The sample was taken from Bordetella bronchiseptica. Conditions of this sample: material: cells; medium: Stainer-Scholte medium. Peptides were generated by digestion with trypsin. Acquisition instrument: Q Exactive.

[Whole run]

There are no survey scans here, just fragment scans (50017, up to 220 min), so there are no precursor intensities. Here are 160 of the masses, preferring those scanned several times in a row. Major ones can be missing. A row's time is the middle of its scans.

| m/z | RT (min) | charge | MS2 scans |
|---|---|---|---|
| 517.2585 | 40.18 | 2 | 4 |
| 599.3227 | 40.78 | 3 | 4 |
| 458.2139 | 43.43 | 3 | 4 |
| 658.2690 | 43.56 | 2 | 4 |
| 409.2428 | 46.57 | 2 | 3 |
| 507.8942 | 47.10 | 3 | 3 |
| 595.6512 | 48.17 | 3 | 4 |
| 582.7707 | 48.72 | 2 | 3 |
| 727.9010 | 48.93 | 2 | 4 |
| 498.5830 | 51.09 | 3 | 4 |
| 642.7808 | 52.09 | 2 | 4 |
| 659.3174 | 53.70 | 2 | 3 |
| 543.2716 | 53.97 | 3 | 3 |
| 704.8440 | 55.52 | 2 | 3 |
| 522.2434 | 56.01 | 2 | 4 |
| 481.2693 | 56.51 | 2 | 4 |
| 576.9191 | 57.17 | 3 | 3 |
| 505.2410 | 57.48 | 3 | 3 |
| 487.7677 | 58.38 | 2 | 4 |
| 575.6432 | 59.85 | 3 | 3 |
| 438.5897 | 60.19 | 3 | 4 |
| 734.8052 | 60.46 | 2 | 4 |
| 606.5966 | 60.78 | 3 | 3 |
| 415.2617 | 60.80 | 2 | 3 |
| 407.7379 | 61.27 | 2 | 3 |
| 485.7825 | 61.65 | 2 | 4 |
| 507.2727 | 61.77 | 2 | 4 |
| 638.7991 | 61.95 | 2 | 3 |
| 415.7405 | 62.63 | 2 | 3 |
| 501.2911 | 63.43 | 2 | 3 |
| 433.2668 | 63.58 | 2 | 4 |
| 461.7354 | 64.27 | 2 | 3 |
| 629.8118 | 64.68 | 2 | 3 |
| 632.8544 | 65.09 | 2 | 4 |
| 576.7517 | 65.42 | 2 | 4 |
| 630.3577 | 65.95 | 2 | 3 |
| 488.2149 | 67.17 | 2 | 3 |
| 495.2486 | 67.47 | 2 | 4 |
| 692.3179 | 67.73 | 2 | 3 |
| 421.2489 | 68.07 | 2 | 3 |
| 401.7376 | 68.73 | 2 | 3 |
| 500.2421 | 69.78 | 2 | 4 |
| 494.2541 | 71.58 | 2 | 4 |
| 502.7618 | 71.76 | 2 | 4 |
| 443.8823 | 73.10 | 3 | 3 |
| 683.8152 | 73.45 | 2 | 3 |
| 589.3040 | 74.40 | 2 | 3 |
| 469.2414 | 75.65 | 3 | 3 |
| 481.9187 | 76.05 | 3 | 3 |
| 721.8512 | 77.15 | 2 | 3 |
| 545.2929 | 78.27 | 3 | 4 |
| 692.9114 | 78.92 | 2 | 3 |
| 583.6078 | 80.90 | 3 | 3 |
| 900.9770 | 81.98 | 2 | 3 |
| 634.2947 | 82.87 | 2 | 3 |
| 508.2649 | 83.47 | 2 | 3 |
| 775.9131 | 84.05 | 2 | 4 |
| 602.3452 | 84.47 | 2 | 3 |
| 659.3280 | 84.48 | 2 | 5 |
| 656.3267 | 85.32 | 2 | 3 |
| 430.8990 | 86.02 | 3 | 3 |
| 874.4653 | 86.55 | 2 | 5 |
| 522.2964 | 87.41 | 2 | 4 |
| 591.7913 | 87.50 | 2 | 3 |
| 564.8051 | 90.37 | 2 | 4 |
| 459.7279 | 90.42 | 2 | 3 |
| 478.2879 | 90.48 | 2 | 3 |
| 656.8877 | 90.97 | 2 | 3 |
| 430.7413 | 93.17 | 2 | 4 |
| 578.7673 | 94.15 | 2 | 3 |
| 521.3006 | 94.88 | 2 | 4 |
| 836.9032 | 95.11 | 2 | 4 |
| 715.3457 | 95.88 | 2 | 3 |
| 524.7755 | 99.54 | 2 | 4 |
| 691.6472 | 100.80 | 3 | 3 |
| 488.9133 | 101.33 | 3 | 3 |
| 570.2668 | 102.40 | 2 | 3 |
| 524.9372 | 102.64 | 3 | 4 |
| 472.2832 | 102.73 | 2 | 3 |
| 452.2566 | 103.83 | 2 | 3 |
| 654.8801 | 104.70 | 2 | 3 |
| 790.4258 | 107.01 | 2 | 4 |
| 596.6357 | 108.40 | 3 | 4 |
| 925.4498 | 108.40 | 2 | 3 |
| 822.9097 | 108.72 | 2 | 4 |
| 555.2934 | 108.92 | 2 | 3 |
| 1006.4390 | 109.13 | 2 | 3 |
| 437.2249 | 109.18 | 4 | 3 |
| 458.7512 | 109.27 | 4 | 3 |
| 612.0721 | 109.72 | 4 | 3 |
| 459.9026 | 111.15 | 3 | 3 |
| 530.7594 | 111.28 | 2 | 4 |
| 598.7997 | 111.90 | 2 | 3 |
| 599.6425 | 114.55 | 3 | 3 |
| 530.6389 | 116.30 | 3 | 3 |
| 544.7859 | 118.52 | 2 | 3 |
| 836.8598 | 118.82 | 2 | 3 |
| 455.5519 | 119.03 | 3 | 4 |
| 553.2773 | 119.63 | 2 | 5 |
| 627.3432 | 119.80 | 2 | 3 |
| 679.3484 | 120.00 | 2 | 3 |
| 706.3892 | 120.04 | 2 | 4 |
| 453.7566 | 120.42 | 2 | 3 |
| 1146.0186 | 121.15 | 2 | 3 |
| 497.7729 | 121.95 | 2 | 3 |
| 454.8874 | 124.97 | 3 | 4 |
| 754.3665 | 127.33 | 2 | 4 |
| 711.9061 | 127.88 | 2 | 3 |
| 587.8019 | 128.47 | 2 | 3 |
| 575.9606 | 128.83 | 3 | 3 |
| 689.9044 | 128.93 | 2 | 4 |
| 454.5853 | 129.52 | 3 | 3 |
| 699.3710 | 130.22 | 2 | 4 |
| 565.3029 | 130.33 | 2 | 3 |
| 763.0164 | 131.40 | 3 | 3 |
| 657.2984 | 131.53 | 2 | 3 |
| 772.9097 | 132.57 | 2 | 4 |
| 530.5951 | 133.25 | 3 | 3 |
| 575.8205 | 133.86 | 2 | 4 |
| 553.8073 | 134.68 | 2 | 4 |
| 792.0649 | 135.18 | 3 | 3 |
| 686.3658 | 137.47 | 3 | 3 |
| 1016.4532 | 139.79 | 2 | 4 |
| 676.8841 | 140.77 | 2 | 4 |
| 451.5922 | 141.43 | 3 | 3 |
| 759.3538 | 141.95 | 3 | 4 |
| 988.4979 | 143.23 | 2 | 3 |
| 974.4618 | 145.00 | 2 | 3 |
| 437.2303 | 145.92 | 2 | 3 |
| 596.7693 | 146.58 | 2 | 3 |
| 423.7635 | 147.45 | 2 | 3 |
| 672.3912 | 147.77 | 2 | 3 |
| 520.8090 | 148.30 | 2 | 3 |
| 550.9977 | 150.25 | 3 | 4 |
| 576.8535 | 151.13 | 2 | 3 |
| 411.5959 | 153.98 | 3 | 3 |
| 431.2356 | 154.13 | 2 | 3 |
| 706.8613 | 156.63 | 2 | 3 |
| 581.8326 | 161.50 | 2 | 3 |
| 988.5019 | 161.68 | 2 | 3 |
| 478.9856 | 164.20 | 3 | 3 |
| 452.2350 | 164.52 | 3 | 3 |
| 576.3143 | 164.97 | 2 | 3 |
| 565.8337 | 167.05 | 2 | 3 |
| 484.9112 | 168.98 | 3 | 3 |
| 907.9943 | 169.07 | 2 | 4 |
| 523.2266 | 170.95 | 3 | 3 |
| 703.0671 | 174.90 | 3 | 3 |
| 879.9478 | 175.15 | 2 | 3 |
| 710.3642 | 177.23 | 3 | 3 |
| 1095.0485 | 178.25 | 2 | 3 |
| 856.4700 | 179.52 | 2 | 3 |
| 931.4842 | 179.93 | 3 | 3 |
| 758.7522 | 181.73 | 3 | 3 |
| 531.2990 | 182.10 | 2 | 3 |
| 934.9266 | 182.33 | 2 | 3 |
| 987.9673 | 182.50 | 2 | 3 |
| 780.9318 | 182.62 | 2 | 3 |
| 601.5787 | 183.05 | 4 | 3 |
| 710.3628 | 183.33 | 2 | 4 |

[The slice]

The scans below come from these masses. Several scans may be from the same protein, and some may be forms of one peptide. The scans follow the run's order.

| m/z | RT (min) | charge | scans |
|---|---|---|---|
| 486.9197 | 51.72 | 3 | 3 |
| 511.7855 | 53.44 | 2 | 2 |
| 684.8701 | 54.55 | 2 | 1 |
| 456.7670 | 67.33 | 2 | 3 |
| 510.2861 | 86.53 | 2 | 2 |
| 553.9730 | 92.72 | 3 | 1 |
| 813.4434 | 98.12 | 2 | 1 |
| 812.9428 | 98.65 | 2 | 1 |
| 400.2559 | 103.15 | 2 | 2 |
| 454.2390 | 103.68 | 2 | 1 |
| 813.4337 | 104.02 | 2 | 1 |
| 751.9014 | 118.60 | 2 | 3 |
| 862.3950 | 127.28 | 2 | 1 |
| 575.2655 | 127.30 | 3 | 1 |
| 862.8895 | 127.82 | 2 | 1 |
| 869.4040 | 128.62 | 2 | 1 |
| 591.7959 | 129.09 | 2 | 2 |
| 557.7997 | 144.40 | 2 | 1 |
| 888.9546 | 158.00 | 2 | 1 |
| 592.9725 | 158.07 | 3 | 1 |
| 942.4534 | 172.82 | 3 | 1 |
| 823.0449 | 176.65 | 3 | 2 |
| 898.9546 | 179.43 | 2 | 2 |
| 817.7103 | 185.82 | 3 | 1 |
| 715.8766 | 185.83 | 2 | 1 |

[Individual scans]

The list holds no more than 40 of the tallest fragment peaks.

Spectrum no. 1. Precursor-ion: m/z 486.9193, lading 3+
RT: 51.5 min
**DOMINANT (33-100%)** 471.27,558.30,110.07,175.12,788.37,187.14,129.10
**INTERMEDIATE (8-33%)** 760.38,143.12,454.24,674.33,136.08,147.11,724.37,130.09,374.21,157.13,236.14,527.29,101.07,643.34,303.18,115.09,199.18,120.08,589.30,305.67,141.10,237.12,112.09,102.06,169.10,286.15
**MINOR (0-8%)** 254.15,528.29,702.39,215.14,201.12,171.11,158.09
Peptide: ALRGEM[Oxidation]NLSPAQR
Match probability: 0.99
Protein: Valine--tRNA ligase (valS, Q7WHM6)
Labelled peaks: {"y(4)": 471.27, "y(5)": 558.30, "y(1)": 175.12, "b(7)": 788.37, "a(7)": 760.38, "y(4)-NH3": 454.24, "b(6)": 674.33, "b(7)-CH4SO": 724.37, "y(3)": 374.21, "a(2)": 157.13, "y(4)++": 236.14, "b(5)": 527.29, "imm Q": 101.07, "y(2)": 303.18, "int. PA-CO": 141.10, "imm R-NH3": 112.09, "imm E": 102.06, "int. PA": 169.10, "y(2)-NH3": 286.15, "int. LS": 201.12, "y(1)-NH3": 158.09}

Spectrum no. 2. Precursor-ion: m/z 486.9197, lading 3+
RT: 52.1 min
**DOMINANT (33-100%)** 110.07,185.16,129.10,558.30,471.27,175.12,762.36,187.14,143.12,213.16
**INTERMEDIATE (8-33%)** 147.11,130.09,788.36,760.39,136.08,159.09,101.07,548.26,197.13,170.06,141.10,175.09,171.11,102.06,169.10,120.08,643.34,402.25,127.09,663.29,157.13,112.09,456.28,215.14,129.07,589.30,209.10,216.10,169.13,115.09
The same precursor as scan 1. Recurring here: scan 1's b(7), y(1), y(4) and y(5).
Peptide: ALRGEM[Oxidation]NLSPAQR
Match probability: 0.90
Protein: Valine--tRNA ligase (valS, Q7WHM6)
Labelled peaks: {"y(5)": 558.30, "y(4)": 471.27, "y(1)": 175.12, "b(7)": 788.36, "imm Q": 101.07, "imm E": 102.06, "a(2)": 157.13, "imm R-NH3": 112.09}

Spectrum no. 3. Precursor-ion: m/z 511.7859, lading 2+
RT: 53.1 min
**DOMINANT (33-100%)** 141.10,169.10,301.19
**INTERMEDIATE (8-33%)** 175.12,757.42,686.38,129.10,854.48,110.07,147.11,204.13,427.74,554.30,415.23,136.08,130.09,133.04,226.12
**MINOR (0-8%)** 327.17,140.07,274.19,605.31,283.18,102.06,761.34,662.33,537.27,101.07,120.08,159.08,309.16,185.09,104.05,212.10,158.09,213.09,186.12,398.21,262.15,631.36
Peptide: PAPAGTLNPGK
Match probability: 0.99
Protein: Valine--tRNA ligase (valS, Q7WHM6)
Labelled peaks: {"a(2)": 141.10, "b(2)": 169.10, "y(3)": 301.19, "y(8)": 757.42, "y(7)": 686.38, "y(1)-H2O": 129.10, "y(9)": 854.48, "y(1)": 147.11, "y(2)": 204.13, "y(9)++": 427.74, "int. PAGTLN": 554.30, "y(4)": 415.23, "y(1)-NH3": 130.09, "int. PAG": 226.12, "int. PAGT": 327.17, "y(3)-H2O": 283.18, "int. GT": 159.08, "int. NP": 212.10, "y(2)-H2O": 186.12, "y(4)-NH3": 398.21}

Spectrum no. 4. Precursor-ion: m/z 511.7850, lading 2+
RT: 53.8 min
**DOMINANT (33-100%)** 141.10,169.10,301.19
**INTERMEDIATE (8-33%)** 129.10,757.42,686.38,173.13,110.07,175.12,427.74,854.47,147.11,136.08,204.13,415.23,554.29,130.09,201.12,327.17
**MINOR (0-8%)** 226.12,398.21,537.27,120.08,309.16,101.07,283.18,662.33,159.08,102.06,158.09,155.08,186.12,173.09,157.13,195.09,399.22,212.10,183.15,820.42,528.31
Same precursor as scan 3. The peaks in common include scan 3's y(1), y(2), y(3), y(4), y(7), y(8), y(9) and y(9)++.
Peptide: PAPAGTLNPGK
Match probability: 0.99
Protein: Valine--tRNA ligase (valS, Q7WHM6)
Labelled peaks: {"a(2)": 141.10, "b(2)": 169.10, "y(3)": 301.19, "y(1)-H2O": 129.10, "y(8)": 757.42, "y(7)": 686.38, "y(9)++": 427.74, "y(9)": 854.47, "y(1)": 147.11, "y(2)": 204.13, "y(4)": 415.23, "int. PAGTLN": 554.29, "y(1)-NH3": 130.09, "int. PAGT": 327.17, "int. PAG": 226.12, "y(4)-NH3": 398.21, "y(3)-H2O": 283.18, "int. GT": 159.08, "int. PG": 155.08, "y(2)-H2O": 186.12, "int. NP": 212.10, "y(5)": 528.31}

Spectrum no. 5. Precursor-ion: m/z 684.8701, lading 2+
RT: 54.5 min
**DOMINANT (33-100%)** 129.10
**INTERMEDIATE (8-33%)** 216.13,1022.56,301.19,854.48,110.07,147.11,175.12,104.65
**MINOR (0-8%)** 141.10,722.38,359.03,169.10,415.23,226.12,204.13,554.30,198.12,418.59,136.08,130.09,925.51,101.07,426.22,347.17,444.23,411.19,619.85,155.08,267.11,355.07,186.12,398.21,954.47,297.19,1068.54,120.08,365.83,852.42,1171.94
Against scan 3, the neutral mass is about 346.17 Da heavier. Shared peaks include that scan's y(1), y(2), y(3), y(4) and y(9).
Peptide: MSKPAPAGTLNPGK
Match probability: 0.99
Protein: Valine--tRNA ligase (valS, Q7WHM6)
Labelled peaks: {"y(1)-H2O": 129.10, "y(11)": 1022.56, "y(3)": 301.19, "y(9)": 854.48, "y(1)": 147.11, "y(4)": 415.23, "int. PAG": 226.12, "y(2)": 204.13, "int. PAGTLN": 554.30, "y(1)-NH3": 130.09, "y(10)": 925.51, "b(4)-H2O": 426.22, "b(3)": 347.17, "b(4)": 444.23, "y(2)-H2O": 186.12, "y(4)-NH3": 398.21, "int. KPA": 297.19, "b(11)": 1068.54}

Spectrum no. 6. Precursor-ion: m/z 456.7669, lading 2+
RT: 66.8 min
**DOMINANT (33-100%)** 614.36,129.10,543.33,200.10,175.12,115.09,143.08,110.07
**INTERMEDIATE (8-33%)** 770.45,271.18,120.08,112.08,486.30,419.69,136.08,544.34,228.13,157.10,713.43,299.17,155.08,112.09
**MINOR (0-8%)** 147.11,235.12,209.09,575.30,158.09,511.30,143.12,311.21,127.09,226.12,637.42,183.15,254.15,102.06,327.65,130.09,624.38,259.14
Peptide: AAGVAGPLTR
Match probability: 0.99
Protein: Valine--tRNA ligase (valS, Q7WHM6)
Labelled peaks: {"y(6)": 614.36, "int. GV-CO": 129.10, "y(5)": 543.33, "b(3)": 200.10, "y(1)": 175.12, "a(2)": 115.09, "b(2)": 143.08, "y(8)": 770.45, "a(4)": 271.18, "y(4)": 486.30, "int. AGV": 228.13, "int. GV": 157.10, "y(7)": 713.43, "b(4)": 299.17, "int. GP": 155.08, "imm R-NH3": 112.09, "y(1)-NH3": 158.09, "int. GP-CO": 127.09, "int. AGP": 226.12, "y(2)-NH3": 259.14}

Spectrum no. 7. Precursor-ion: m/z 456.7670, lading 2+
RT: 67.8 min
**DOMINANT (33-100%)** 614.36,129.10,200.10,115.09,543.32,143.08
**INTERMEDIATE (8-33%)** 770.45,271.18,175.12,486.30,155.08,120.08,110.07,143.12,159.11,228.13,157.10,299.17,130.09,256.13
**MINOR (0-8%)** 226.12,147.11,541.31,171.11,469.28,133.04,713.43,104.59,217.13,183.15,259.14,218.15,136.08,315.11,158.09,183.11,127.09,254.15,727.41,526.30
Same precursor as scan 6. Recurring here: that scan's b(3), b(4), y(1), y(4), y(5), y(6), y(7) and y(8).
Peptide: AAGVAGPLTR
Match probability: 0.99
Protein: Valine--tRNA ligase (valS, Q7WHM6)
Labelled peaks: {"y(6)": 614.36, "int. GV-CO": 129.10, "b(3)": 200.10, "a(2)": 115.09, "y(5)": 543.32, "b(2)": 143.08, "y(8)": 770.45, "a(4)": 271.18, "y(1)": 175.12, "y(4)": 486.30, "int. GP": 155.08, "int. VA-CO": 143.12, "int. AGV": 228.13, "int. GV": 157.10, "b(4)": 299.17, "int. AGP": 226.12, "int. VA": 171.11, "y(4)-NH3": 469.28, "y(7)": 713.43, "y(2)-NH3": 259.14, "y(1)-NH3": 158.09, "int. GP-CO": 127.09, "y(5)-NH3": 526.30}

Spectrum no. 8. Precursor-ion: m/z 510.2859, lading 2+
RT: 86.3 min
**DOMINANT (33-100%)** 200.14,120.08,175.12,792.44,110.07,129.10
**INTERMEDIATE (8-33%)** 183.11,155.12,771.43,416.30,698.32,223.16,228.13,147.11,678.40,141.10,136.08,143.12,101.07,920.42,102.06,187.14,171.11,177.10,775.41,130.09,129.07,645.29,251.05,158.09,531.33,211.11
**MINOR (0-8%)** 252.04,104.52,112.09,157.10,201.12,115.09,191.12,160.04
Peptide: NINFDLKR
Match probability: 0.99
Protein: Valine--tRNA ligase (valS, Q7WHM6)
Labelled peaks: {"a(2)": 200.14, "imm F": 120.08, "y(1)": 175.12, "y(6)": 792.44, "y(3)": 416.30, "b(2)": 228.13, "y(5)": 678.40, "y(6)-NH3": 775.41, "y(1)-NH3": 158.09, "y(4)": 531.33, "b(2)-NH3": 211.11, "imm R-NH3": 112.09}

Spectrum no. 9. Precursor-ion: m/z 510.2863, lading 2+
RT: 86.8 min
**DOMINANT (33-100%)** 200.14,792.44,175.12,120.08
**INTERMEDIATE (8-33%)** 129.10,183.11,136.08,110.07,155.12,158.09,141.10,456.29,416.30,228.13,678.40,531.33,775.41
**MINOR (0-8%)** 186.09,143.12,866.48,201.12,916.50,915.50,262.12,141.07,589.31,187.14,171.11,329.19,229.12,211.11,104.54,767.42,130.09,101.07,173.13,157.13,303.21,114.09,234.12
The same precursor as scan 8. The peaks in common include that scan's b(2), y(1), y(3), y(4), y(5) and y(6).
Peptide: NINFDLKR
Match probability: 0.99
Protein: Valine--tRNA ligase (valS, Q7WHM6)
Labelled peaks: {"a(2)": 200.14, "y(6)": 792.44, "y(1)": 175.12, "imm F": 120.08, "y(1)-NH3": 158.09, "y(3)": 416.30, "b(2)": 228.13, "y(5)": 678.40, "y(4)": 531.33, "y(6)-NH3": 775.41, "int. DL-CO": 201.12, "int. NF": 262.12, "int. DL": 229.12, "b(2)-NH3": 211.11, "y(2)": 303.21, "int. NF-CO": 234.12}

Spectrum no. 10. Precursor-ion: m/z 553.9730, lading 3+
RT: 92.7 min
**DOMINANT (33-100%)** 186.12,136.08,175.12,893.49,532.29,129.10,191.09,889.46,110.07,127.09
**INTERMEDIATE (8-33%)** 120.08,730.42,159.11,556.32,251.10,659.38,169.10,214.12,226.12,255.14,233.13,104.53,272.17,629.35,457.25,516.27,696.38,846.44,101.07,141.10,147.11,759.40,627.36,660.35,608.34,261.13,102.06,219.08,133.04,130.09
Peptide: RTAGAVASVSVQPYPR at M+1
Match probability: 0.99
Protein: Valine--tRNA ligase (valS, Q7WHM6)
Labelled peaks: {"imm Y": 136.08, "y(1)": 175.12, "y(4)": 532.29, "b(6)": 556.32, "y(2)-NH3": 255.14, "y(2)": 272.17, "b(5)": 457.25, "b(8)-H2O": 696.38, "y(7)": 846.44, "imm Q": 101.07, "b(7)": 627.36, "y(5)": 660.35}

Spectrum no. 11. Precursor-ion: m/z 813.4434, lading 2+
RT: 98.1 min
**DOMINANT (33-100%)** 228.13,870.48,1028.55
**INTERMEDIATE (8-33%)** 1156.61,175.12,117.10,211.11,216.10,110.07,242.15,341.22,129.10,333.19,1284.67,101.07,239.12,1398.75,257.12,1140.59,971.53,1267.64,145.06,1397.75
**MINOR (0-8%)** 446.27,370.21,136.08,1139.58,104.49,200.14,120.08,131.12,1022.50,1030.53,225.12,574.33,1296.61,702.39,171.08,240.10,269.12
Peptide: VQIQQGTPAQQLGTR at M+1
Match probability: 0.99
Protein: Valine--tRNA ligase (valS, Q7WHM6)
Labelled peaks: {"b(2)": 228.13, "y(8)": 870.48, "y(10)": 1028.55, "y(11)": 1156.61, "y(1)": 175.12, "b(2)-NH3": 211.11, "int. QI": 242.15, "b(3)": 341.22, "y(3)": 333.19, "y(12)": 1284.67, "imm Q": 101.07, "y(13) M+1": 1398.75, "int. QQ": 257.12, "y(11)-NH3 M+1": 1140.59, "y(9)": 971.53, "y(12)-NH3": 1267.64, "y(13)": 1397.75, "y(4)": 446.27, "int. QIQ": 370.21, "y(11)-NH3": 1139.58, "a(2)": 200.14, "y(5)": 574.33, "y(6)": 702.39}

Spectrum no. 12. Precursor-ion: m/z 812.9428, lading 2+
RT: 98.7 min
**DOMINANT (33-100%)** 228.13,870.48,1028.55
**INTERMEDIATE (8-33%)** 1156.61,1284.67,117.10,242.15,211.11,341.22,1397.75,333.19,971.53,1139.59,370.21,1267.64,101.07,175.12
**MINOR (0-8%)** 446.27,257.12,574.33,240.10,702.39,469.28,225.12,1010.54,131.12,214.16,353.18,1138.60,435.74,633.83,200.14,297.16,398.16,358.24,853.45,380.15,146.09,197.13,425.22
Peptide: VQIQQGTPAQQLGTR
Match probability: 0.99
Protein: Valine--tRNA ligase (valS, Q7WHM6)
Labelled peaks: {"b(2)": 228.13, "y(8)": 870.48, "y(10)": 1028.55, "y(11)": 1156.61, "y(12)": 1284.67, "int. QI": 242.15, "b(2)-NH3": 211.11, "b(3)": 341.22, "y(13)": 1397.75, "y(3)": 333.19, "y(9)": 971.53, "y(11)-NH3": 1139.59, "int. QIQ": 370.21, "y(12)-NH3": 1267.64, "imm Q": 101.07, "y(1)": 175.12, "y(4)": 446.27, "int. QQ": 257.12, "y(5)": 574.33, "y(6)": 702.39, "b(4)": 469.28, "y(10)-H2O": 1010.54, "int. QI-CO": 214.16, "y(11)-H2O": 1138.60, "y(8)++": 435.74, "y(12)-H2O++": 633.83, "a(2)": 200.14, "int. PAQ": 297.16, "y(8)-NH3": 853.45, "int. PAQQ": 425.22}

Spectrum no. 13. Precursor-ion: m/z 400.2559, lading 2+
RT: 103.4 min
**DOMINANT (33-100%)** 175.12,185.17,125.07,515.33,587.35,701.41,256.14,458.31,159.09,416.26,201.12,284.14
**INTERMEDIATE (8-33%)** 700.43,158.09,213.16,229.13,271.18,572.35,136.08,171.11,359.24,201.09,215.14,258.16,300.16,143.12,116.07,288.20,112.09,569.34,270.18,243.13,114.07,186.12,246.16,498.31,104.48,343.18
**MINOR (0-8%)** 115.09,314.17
Peptide: VLEAVLR
Match probability: 0.90
Protein: Valine--tRNA ligase (valS, Q7WHM6)
Labelled peaks: {"y(1)": 175.12, "a(2)": 185.17, "y(5)": 587.35, "y(4)": 458.31, "y(6)": 700.43, "y(1)-NH3": 158.09, "b(2)": 213.16, "y(2)-NH3": 271.18, "int. EAV": 300.16, "y(2)": 288.20, "imm R-NH3": 112.09, "y(5)-H2O": 569.34, "int. LEA": 314.17}

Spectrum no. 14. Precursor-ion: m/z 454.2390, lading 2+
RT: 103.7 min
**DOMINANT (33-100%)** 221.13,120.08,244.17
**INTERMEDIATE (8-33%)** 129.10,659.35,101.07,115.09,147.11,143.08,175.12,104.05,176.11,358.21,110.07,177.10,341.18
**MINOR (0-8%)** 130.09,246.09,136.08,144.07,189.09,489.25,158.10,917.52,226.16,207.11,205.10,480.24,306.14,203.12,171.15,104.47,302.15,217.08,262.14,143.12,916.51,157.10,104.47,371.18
Peptide: TFGLMNPK
Match probability: 0.99
Protein: Valine--tRNA ligase (valS, Q7WHM6)
Labelled peaks: {"a(2)": 221.13, "imm F": 120.08, "y(2)": 244.17, "y(1)-H2O": 129.10, "y(6)": 659.35, "y(1)": 147.11, "imm M": 104.05, "y(3)": 358.21, "int. FG-CO": 177.10, "y(3)-NH3": 341.18, "y(1)-NH3": 130.09, "int. MN": 246.09, "y(4)": 489.25, "y(2)-H2O": 226.16, "int. FG": 205.10, "b(3)": 306.14, "int. GLM": 302.15}

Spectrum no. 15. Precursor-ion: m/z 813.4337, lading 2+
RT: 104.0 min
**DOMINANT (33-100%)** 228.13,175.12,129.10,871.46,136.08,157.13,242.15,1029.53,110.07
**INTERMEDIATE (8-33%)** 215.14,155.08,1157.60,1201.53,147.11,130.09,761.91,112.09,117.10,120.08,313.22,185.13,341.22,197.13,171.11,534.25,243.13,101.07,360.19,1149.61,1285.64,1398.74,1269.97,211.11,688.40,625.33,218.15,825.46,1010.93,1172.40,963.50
Peptide: VQIQQGTPAQQ[Deamidated]LGTR
Match probability: 0.45
Not ruled out: VQIQQGTPAQ[Deamidated]QLGTR (prob. 0.40)
Protein: Valine--tRNA ligase (valS, Q7WHM6)
Labelled peaks (best match): {"b(2)": 228.13, "y(1)": 175.12, "y(8)": 871.46, "y(10)": 1029.53, "y(11)": 1157.60, "imm R-NH3": 112.09, "a(3)": 313.22, "b(3)": 341.22, "imm Q": 101.07, "y(12)": 1285.64, "y(13)": 1398.74, "b(2)-NH3": 211.11}

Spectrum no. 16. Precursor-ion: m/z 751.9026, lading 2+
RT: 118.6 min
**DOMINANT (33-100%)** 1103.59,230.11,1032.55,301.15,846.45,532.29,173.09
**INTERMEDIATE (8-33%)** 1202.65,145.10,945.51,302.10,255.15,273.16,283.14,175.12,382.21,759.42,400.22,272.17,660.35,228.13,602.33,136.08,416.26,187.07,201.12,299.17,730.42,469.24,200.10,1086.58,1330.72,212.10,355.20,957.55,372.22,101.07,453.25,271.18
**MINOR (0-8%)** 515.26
Peptide: TAGAVASVSVQPYPR
Match probability: 0.99
Protein: Valine--tRNA ligase (valS, Q7WHM6)
Labelled peaks: {"y(10)": 1103.59, "b(3)": 230.11, "y(9)": 1032.55, "b(4)": 301.15, "y(7)": 846.45, "y(4)": 532.29, "b(2)": 173.09, "y(11)": 1202.65, "a(2)": 145.10, "y(8)": 945.51, "y(2)-NH3": 255.15, "a(4)": 273.16, "b(4)-H2O": 283.14, "y(1)": 175.12, "b(5)-H2O": 382.21, "y(6)": 759.42, "b(5)": 400.22, "y(2)": 272.17, "y(5)": 660.35, "int. VQ": 228.13, "imm Y": 136.08, "int. AGAV": 299.17, "int. AGA": 200.10, "y(13)": 1330.72, "b(3)-H2O": 212.10, "a(5)": 372.22, "imm Q": 101.07, "b(6)-H2O": 453.25, "y(4)-NH3": 515.26}

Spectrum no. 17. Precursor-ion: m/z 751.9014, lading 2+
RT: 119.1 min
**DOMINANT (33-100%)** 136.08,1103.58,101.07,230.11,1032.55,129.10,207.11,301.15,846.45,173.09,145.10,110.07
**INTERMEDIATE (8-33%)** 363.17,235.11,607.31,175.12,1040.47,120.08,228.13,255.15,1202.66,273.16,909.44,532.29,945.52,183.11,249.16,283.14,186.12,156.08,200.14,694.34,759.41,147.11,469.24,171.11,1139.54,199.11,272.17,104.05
Same precursor as scan 16. The peaks in common include that scan's y(2), y(4), y(6), y(7), y(8), y(9), y(10) and y(11).
Peptide: TAGAVASVSVQPYPR
Match probability: 0.99
Protein: Valine--tRNA ligase (valS, Q7WHM6)
Labelled peaks: {"imm Y": 136.08, "y(10)": 1103.58, "imm Q": 101.07, "b(3)": 230.11, "y(9)": 1032.55, "b(4)": 301.15, "y(7)": 846.45, "b(2)": 173.09, "a(2)": 145.10, "y(1)": 175.12, "int. VQ": 228.13, "y(2)-NH3": 255.15, "y(11)": 1202.66, "a(4)": 273.16, "y(4)": 532.29, "y(8)": 945.52, "b(4)-H2O": 283.14, "int. VQ-CO": 200.14, "y(6)": 759.41, "int. AV": 171.11, "y(2)": 272.17}

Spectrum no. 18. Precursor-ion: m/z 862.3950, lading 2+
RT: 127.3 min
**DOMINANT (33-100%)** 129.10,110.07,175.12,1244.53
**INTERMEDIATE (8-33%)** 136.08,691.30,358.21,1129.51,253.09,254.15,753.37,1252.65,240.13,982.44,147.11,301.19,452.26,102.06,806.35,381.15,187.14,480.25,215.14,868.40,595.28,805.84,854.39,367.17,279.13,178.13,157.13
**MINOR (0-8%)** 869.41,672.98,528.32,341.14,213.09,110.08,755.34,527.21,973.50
Peptide: ITGAHDFNDYAC[Carbamidomethyl]ALR
Match probability: 0.99
Protein: Valine--tRNA ligase (valS, Q7WHM6)
Labelled peaks: {"imm H": 110.07, "y(1)": 175.12, "y(10)": 1244.53, "imm Y": 136.08, "y(11)++": 691.30, "y(9)": 1129.51, "int. HD": 253.09, "b(3)-H2O": 254.15, "y(6)": 753.37, "y(8)": 982.44, "a(5)": 452.26, "y(14)++ M+1": 806.35, "int. GAHD": 381.15, "a(2)": 187.14, "b(5)": 480.25, "b(2)": 215.14, "y(7)": 868.40, "b(6)": 595.28, "y(14)++": 805.84, "int. TGAH": 367.17, "y(13)++": 755.34}

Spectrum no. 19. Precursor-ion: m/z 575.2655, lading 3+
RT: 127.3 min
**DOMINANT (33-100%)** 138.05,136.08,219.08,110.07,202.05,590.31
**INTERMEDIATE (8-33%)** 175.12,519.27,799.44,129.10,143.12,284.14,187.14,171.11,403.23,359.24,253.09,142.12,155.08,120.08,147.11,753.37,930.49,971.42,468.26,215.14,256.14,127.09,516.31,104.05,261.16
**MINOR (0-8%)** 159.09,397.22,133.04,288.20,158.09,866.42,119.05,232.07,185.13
The same neutral mass as scan 18, at another charge and at about the same time. Shared peaks include scan 18's b(2), y(1) and y(6).
Peptide: ITGAHDFNDYAC[Carbamidomethyl]ALR
Match probability: 0.99
Protein: Valine--tRNA ligase (valS, Q7WHM6)
Labelled peaks: {"imm Y": 136.08, "imm H": 110.07, "y(5)": 590.31, "y(1)": 175.12, "y(4)": 519.27, "a(2)": 187.14, "y(3)": 359.24, "imm F": 120.08, "y(6)": 753.37, "b(9)": 971.42, "b(2)": 215.14, "imm C(cam)": 133.04, "y(2)": 288.20, "y(1)-NH3": 158.09}
Likely co-fragmented peptide: AM[Oxidation]MPWIAANK (2+), giving y(1) 147.11, b(2) 219.08, y(2) 261.16, y(4) 403.23, y(5) 516.31, y(7) 799.44, y(8) 930.49

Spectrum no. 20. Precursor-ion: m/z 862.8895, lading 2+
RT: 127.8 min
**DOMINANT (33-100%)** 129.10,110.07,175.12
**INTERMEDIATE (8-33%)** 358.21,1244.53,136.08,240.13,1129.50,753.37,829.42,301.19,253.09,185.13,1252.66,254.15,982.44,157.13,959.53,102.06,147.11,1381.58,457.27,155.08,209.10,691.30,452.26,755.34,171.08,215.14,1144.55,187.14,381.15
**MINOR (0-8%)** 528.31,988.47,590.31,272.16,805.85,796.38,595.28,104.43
Peptide: ITGAHDFNDYAC[Carbamidomethyl]ALR at M+1
Match probability: 0.90
Protein: Valine--tRNA ligase (valS, Q7WHM6)
Labelled peaks: {"imm H": 110.07, "y(1)": 175.12, "y(10)": 1244.53, "imm Y": 136.08, "y(9)": 1129.50, "y(6)": 753.37, "int. HD": 253.09, "int. AL": 185.13, "b(3)-H2O": 254.15, "y(8)": 982.44, "int. AL-CO": 157.13, "y(11)": 1381.58, "int. AH": 209.10, "y(11)++": 691.30, "y(13)++": 755.34, "b(2)": 215.14, "a(2)": 187.14, "int. GAHD": 381.15, "y(5)": 590.31, "b(3)": 272.16, "y(14)++": 805.85, "b(6)": 595.28}

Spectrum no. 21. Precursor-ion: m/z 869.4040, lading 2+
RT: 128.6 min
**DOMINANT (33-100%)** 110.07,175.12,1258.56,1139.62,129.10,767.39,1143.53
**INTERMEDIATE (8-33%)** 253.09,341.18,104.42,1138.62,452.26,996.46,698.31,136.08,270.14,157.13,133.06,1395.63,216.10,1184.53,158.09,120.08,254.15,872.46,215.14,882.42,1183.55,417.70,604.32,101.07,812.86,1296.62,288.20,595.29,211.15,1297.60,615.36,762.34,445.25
Against scan 18, this peptide measures about 14.02 Da heavier. Recurring here: that scan's b(2), b(6) and y(1). Moved by the same mass: that scan's y(6) to 767.39, y(7) to 882.42, y(8) to 996.46, y(9) to 1143.53, y(10) to 1258.56.
Peptide: ITGAHDFNDYAC[Propionamide]ALR
Match probability: 0.70
Protein: Valine--tRNA ligase (valS, Q7WHM6), if the peptide is right
Labelled peaks: {"imm H": 110.07, "y(1)": 175.12, "y(10)": 1258.56, "y(6)": 767.39, "y(9)": 1143.53, "int. HD": 253.09, "y(8)": 996.46, "y(11)++": 698.31, "imm Y": 136.08, "y(11)": 1395.63, "y(1)-NH3": 158.09, "imm F": 120.08, "b(3)-H2O": 254.15, "b(2)": 215.14, "y(7)": 882.42, "y(5)": 604.32, "y(14)++": 812.86, "y(2)": 288.20, "b(6)": 595.29, "y(13)++": 762.34}

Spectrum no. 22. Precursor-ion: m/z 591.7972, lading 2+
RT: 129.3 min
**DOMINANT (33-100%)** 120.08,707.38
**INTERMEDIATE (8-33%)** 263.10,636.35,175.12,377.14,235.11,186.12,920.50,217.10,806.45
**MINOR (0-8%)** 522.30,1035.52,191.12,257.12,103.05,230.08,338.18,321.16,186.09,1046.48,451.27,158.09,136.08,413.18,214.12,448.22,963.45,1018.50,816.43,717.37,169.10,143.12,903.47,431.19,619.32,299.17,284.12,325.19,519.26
Peptide: FDNVANALYR
Match probability: 0.99
Protein: Valine--tRNA ligase (valS, Q7WHM6)
Labelled peaks: {"imm F": 120.08, "y(6)": 707.38, "b(2)": 263.10, "y(5)": 636.35, "y(1)": 175.12, "b(3)": 377.14, "a(2)": 235.11, "int. NV-CO": 186.12, "y(8)": 920.50, "y(7)": 806.45, "y(4)": 522.30, "y(9)": 1035.52, "int. ANA": 257.12, "int. DN": 230.08, "y(2)": 338.18, "y(2)-NH3": 321.16, "int. AN": 186.09, "y(3)": 451.27, "y(1)-NH3": 158.09, "imm Y": 136.08, "int. NV": 214.12, "y(9)-NH3": 1018.50, "y(8)-NH3": 903.47, "y(5)-NH3": 619.32, "int. NAL": 299.17}

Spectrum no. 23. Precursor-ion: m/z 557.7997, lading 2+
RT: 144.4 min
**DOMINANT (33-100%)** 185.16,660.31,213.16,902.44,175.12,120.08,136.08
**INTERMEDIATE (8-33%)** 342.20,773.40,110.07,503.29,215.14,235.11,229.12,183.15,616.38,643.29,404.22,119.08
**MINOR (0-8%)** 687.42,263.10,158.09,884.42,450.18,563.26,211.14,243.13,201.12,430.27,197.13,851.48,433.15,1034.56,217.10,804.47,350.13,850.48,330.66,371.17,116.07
Peptide: LVELPLC[Carbamidomethyl]DR
Match probability: 0.99
Protein: Valine--tRNA ligase (valS, Q7WHM6)
Labelled peaks: {"a(2)": 185.16, "y(5)": 660.31, "b(2)": 213.16, "y(7)": 902.44, "y(1)": 175.12, "b(3)": 342.20, "y(6)": 773.40, "int. EL-CO": 215.14, "int. VE": 229.12, "int. LP-CO": 183.15, "y(5)-NH3": 643.29, "y(1)-NH3": 158.09, "y(7)-H2O": 884.42, "y(3)": 450.18, "y(4)": 563.26, "int. LP": 211.14, "int. EL": 243.13, "int. VE-CO": 201.12, "y(3)-NH3": 433.15, "y(5)++": 330.66, "int. PLC[Carbamidomethyl]": 371.17}

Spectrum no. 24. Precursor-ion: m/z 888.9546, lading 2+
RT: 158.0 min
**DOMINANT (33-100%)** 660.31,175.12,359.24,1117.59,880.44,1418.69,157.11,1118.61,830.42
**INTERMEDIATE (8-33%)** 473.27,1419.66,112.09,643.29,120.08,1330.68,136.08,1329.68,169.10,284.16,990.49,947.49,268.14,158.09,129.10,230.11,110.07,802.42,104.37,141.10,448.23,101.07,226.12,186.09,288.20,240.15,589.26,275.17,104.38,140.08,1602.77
Peptide: RQYPDGIPAFGTDALR
Match probability: 0.90
Protein: Valine--tRNA ligase (valS, Q7WHM6)
Labelled peaks: {"b(5)": 660.31, "y(1)": 175.12, "y(3)": 359.24, "y(11)": 1117.59, "precursor-NH3++": 880.44, "y(1)-H2O": 157.11, "imm R-NH3": 112.09, "b(5)-NH3": 643.29, "imm F": 120.08, "y(13) M+1": 1330.68, "imm Y": 136.08, "y(13)": 1329.68, "int. PA": 169.10, "y(9)": 947.49, "b(2)-NH3": 268.14, "y(1)-NH3": 158.09, "int. PA-CO": 141.10, "b(3)": 448.23, "imm Q": 101.07, "y(2)": 288.20, "int. PAFGTD": 589.26}

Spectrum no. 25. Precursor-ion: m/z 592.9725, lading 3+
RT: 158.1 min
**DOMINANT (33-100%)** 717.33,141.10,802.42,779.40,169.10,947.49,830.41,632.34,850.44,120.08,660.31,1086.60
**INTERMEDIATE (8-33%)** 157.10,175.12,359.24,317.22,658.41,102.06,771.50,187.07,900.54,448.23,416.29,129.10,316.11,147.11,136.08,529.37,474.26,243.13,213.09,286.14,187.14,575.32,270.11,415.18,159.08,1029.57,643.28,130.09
Same neutral mass as scan 24, at another charge and at about the same time. Shared peaks include that scan's b(3), b(5), y(1), y(3) and y(9).
Peptide: RQYPDGIPAFGTDALR
Match probability: 0.99
Protein: Valine--tRNA ligase (valS, Q7WHM6)
Labelled peaks: {"b(6)": 717.33, "int. PA-CO": 141.10, "a(7)": 802.42, "y(7)": 779.40, "int. PA": 169.10, "y(9)": 947.49, "b(7)": 830.41, "y(6)": 632.34, "y(8)": 850.44, "imm F": 120.08, "b(5)": 660.31, "y(1)": 175.12, "y(3)": 359.24, "int. DA": 187.07, "b(3)": 448.23, "imm Y": 136.08, "int. PD": 213.09, "int. DGI": 286.14, "y(5)": 575.32, "int. PDG": 270.11, "int. GT": 159.08, "b(5)-NH3": 643.28}

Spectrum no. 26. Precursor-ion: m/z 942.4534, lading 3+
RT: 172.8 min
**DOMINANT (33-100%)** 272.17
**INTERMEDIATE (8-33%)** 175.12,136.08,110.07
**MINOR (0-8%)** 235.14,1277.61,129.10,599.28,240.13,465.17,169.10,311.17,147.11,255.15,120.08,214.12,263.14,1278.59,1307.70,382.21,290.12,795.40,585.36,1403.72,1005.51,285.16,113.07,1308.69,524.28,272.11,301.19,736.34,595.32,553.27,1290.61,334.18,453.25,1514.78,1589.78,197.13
Peptide: GMTIATTRPETMLADGALC[Carbamidomethyl]VHPDDPR
Match probability: 0.90
Protein: Valine--tRNA ligase (valS, Q7WHM6)
Labelled peaks: {"y(2)": 272.17, "y(1)": 175.12, "imm H": 110.07, "b(24)++": 1277.61, "y(5)": 599.28, "int. HPDD": 465.17, "y(2)-NH3": 255.15, "b(3)": 290.12, "b(15)++": 795.40, "b(13)": 1403.72, "b(3)-H2O": 272.11, "y(6)": 736.34, "b(12)": 1290.61, "b(15)": 1589.78}

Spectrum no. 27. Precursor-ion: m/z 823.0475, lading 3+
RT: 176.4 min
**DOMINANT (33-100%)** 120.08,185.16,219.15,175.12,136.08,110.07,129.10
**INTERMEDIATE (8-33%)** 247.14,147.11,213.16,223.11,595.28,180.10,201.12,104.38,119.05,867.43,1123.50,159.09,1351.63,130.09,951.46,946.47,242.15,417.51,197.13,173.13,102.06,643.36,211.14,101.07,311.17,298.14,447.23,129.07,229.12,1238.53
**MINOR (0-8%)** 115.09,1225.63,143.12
Peptide: FVLM[Oxidation]NTEGHALDGDGGELSFADR
Match probability: 0.85
Protein: Valine--tRNA ligase (valS, Q7WHM6)
Labelled peaks: {"imm F": 120.08, "int. VL-CO": 185.16, "a(2)": 219.15, "y(1)": 175.12, "imm H": 110.07, "b(2)": 247.14, "int. VL": 213.16, "y(5)": 595.28, "int. LS": 201.12, "y(11)": 1123.50, "y(13)": 1351.63, "y(9)": 951.46, "int. LS-CO": 173.13, "imm E": 102.06, "int. LD": 229.12, "y(12)": 1238.53}

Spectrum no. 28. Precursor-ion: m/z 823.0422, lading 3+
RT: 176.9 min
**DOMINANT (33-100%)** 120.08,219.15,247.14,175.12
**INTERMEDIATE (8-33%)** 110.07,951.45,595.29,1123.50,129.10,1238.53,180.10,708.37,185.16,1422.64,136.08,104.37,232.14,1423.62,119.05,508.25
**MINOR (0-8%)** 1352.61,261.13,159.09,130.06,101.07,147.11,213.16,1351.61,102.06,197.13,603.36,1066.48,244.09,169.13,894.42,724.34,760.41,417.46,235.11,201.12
Same precursor as scan 27. Shared peaks include that scan's b(2), y(1), y(5), y(9), y(11), y(12) and y(13).
Peptide: FVLM[Oxidation]NTEGHALDGDGGELSFADR
Match probability: 0.99
Protein: Valine--tRNA ligase (valS, Q7WHM6)
Labelled peaks: {"imm F": 120.08, "a(2)": 219.15, "b(2)": 247.14, "y(1)": 175.12, "imm H": 110.07, "y(9)": 951.45, "y(5)": 595.29, "y(11)": 1123.50, "y(12)": 1238.53, "y(6)": 708.37, "int. VL-CO": 185.16, "y(14)": 1422.64, "y(4)": 508.25, "y(13) M+1": 1352.61, "int. LM[Oxidation]": 261.13, "int. VL": 213.16, "y(13)": 1351.61, "imm E": 102.06, "y(10)": 1066.48, "int. GGE": 244.09, "y(8)": 894.42, "int. SF": 235.11, "int. LS": 201.12}

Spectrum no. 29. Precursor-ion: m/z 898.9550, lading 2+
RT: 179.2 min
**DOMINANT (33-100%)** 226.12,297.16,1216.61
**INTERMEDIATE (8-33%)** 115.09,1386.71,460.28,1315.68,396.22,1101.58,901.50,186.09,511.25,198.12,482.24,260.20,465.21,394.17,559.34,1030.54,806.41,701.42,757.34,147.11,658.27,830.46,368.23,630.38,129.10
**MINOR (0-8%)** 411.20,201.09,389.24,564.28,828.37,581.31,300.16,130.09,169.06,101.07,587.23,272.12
Peptide: ANPQAVDAEAEAAVAELK
Match probability: 0.99
Protein: Valine--tRNA ligase (valS, Q7WHM6)
Labelled peaks: {"int. PQ": 226.12, "int. PQA": 297.16, "y(12)": 1216.61, "y(14)": 1386.71, "y(4)": 460.28, "y(13)": 1315.68, "int. PQAV": 396.22, "y(11)": 1101.58, "y(9)": 901.50, "b(2)": 186.09, "int. PQAVD": 511.25, "int. PQ-CO": 198.12, "b(5)": 482.24, "y(2)": 260.20, "b(5)-NH3": 465.21, "b(4)-NH3": 394.17, "y(5)": 559.34, "y(10)": 1030.54, "y(16)++": 806.41, "y(7)": 701.42, "y(1)": 147.11, "y(8)": 830.46, "y(6)": 630.38, "y(1)-H2O": 129.10, "b(4)": 411.20, "int. AE": 201.09, "y(3)": 389.24, "b(6)-NH3": 564.28, "b(6)": 581.31, "y(1)-NH3": 130.09, "b(2)-NH3": 169.06, "imm Q": 101.07, "int. AEA": 272.12}

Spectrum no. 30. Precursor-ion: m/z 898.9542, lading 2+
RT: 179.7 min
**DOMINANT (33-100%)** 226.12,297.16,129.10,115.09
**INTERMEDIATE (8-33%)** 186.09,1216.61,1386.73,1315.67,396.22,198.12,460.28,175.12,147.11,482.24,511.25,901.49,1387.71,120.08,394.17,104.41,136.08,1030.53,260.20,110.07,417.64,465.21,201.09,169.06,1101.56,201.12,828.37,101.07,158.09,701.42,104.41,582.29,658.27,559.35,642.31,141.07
The same precursor as scan 29. The peaks in common include that scan's y(5), y(7), y(9), y(10), y(11), y(12), y(13) and y(14).
Peptide: ANPQAVDAEAEAAVAELK
Match probability: 0.99
Protein: Valine--tRNA ligase (valS, Q7WHM6)
Labelled peaks: {"int. PQA": 297.16, "y(1)-H2O": 129.10, "b(2)": 186.09, "y(12)": 1216.61, "y(14)": 1386.73, "y(13)": 1315.67, "int. PQAV": 396.22, "y(4)": 460.28, "y(1)": 147.11, "b(5)": 482.24, "int. PQAVD": 511.25, "y(9)": 901.49, "b(4)-NH3": 394.17, "y(10)": 1030.53, "y(2)": 260.20, "b(5)-NH3": 465.21, "b(2)-NH3": 169.06, "y(11)": 1101.56, "imm Q": 101.07, "a(2)": 158.09, "y(7)": 701.42, "y(5)": 559.35}

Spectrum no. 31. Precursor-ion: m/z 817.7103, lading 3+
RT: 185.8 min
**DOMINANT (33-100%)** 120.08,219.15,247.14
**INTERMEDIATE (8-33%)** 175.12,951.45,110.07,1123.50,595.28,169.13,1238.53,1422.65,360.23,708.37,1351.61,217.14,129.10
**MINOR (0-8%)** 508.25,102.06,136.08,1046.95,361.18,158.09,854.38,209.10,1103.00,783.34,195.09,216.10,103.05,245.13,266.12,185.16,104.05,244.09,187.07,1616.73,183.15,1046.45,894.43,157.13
Against scan 28, this peptide measures about 16.00 Da lighter. Shared peaks include that scan's y(5), y(6), y(8), y(9), y(11), y(12), y(13) and y(14).
Peptide: FVLMNTEGHALDGDGGELSFADR
Match probability: 0.99
Protein: Valine--tRNA ligase (valS, Q7WHM6)
Labelled peaks: {"imm F": 120.08, "a(2)": 219.15, "b(2)": 247.14, "y(1)": 175.12, "y(9)": 951.45, "imm H": 110.07, "y(11)": 1123.50, "y(5)": 595.28, "y(12)": 1238.53, "y(14)": 1422.65, "b(3)": 360.23, "y(6)": 708.37, "y(13)": 1351.61, "int. LM-CO": 217.14, "y(4)": 508.25, "imm E": 102.06, "y(20)++ M+1": 1046.95, "y(3)": 361.18, "y(1)-NH3": 158.09, "int. HA": 209.10, "y(21)++": 1103.00, "int. GH": 195.09, "int. NT": 216.10, "int. LM": 245.13, "int. GHA": 266.12, "imm M": 104.05, "int. GGE": 244.09, "int. EG": 187.07, "y(16)": 1616.73, "y(20)++": 1046.45, "y(8)": 894.43}

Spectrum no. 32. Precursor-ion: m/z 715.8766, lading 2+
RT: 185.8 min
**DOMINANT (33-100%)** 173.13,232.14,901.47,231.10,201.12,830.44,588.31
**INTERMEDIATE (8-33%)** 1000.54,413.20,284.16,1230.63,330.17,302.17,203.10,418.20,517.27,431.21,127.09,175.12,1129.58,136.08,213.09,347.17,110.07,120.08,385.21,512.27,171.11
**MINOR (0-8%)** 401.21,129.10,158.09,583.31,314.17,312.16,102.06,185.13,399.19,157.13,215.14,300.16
Peptide: SITEVALEAVADGR
Match probability: 0.99
Protein: Valine--tRNA ligase (valS, Q7WHM6)
Labelled peaks: {"a(2)": 173.13, "y(2)": 232.14, "y(9)": 901.47, "int. TE": 231.10, "b(2)": 201.12, "y(8)": 830.44, "y(6)": 588.31, "y(10)": 1000.54, "b(4)-H2O": 413.20, "b(3)-H2O": 284.16, "y(12)": 1230.63, "int. TEV": 330.17, "b(3)": 302.17, "int. TE-CO": 203.10, "y(4)": 418.20, "y(5)": 517.27, "b(4)": 431.21, "y(1)": 175.12, "y(11)": 1129.58, "int. TE-H2O": 213.09, "y(3)": 347.17, "int. ALEA": 385.21, "b(5)-H2O": 512.27, "int. VA": 171.11, "y(1)-NH3": 158.09, "b(6)-H2O": 583.31, "int. ALE": 314.17, "int. TEV-H2O": 312.16, "imm E": 102.06, "int. AL": 185.13, "int. AL-CO": 157.13, "int. IT": 215.14, "int. EVA": 300.16}

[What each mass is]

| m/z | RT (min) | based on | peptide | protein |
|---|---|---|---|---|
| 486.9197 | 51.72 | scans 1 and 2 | ALRGEM[Oxidation]NLSPAQR | valS |
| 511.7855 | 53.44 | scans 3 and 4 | PAPAGTLNPGK | valS |
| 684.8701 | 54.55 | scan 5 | MSKPAPAGTLNPGK | valS |
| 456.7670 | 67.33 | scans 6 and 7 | AAGVAGPLTR | valS |
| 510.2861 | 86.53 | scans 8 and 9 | NINFDLKR | valS |
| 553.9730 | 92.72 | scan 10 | RTAGAVASVSVQPYPR at M+1 | valS |
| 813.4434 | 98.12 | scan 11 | VQIQQGTPAQQLGTR at M+1 | valS |
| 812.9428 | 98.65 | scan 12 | VQIQQGTPAQQLGTR | valS |
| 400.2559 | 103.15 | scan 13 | VLEAVLR | valS |
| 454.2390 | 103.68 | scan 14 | TFGLMNPK | valS |
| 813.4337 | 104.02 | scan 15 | VQIQQGTPAQQ[Deamidated]LGTR (site uncertain) | valS |
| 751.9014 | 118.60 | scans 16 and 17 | TAGAVASVSVQPYPR | valS |
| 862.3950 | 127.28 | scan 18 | ITGAHDFNDYAC[Carbamidomethyl]ALR | valS |
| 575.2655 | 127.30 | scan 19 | ITGAHDFNDYAC[Carbamidomethyl]ALR | valS |
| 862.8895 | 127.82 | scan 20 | ITGAHDFNDYAC[Carbamidomethyl]ALR at M+1 | valS |
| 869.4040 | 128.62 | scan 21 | ITGAHDFNDYAC[Propionamide]ALR (uncertain) | valS, if the peptide is right |
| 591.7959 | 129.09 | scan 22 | FDNVANALYR | valS |
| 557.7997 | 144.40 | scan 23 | LVELPLC[Carbamidomethyl]DR | valS |
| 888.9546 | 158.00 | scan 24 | RQYPDGIPAFGTDALR | valS |
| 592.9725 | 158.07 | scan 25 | RQYPDGIPAFGTDALR | valS |
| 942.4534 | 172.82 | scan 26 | GMTIATTRPETMLADGALC[Carbamidomethyl]VHPDDPR | valS |
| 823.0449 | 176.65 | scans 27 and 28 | FVLM[Oxidation]NTEGHALDGDGGELSFADR | valS |
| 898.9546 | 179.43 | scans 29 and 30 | ANPQAVDAEAEAAVAELK | valS |
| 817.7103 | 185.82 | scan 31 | FVLMNTEGHALDGDGGELSFADR | valS |
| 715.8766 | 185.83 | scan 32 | SITEVALEAVADGR | valS |

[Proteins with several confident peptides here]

- Scans 1, 2, 3, 4, 5, 6, 7, 8, 9, 10, 11, 12, 13, 14, 15, 16, 17, 18, 19, 20, 22, 23, 24, 25, 26, 27, 28, 29, 30, 31 and 32: 18 peptides of Valine--tRNA ligase (valS, Q7WHM6). These scans cover residues 241-266, 274-282, 303-317, 394-421, 480-489, 597-604, 615-630, 642-649, 666-688, 710-719, 735-749, 755-761, 785-818 and 826-838 of its 960 residues. Scan 21 may belong here too.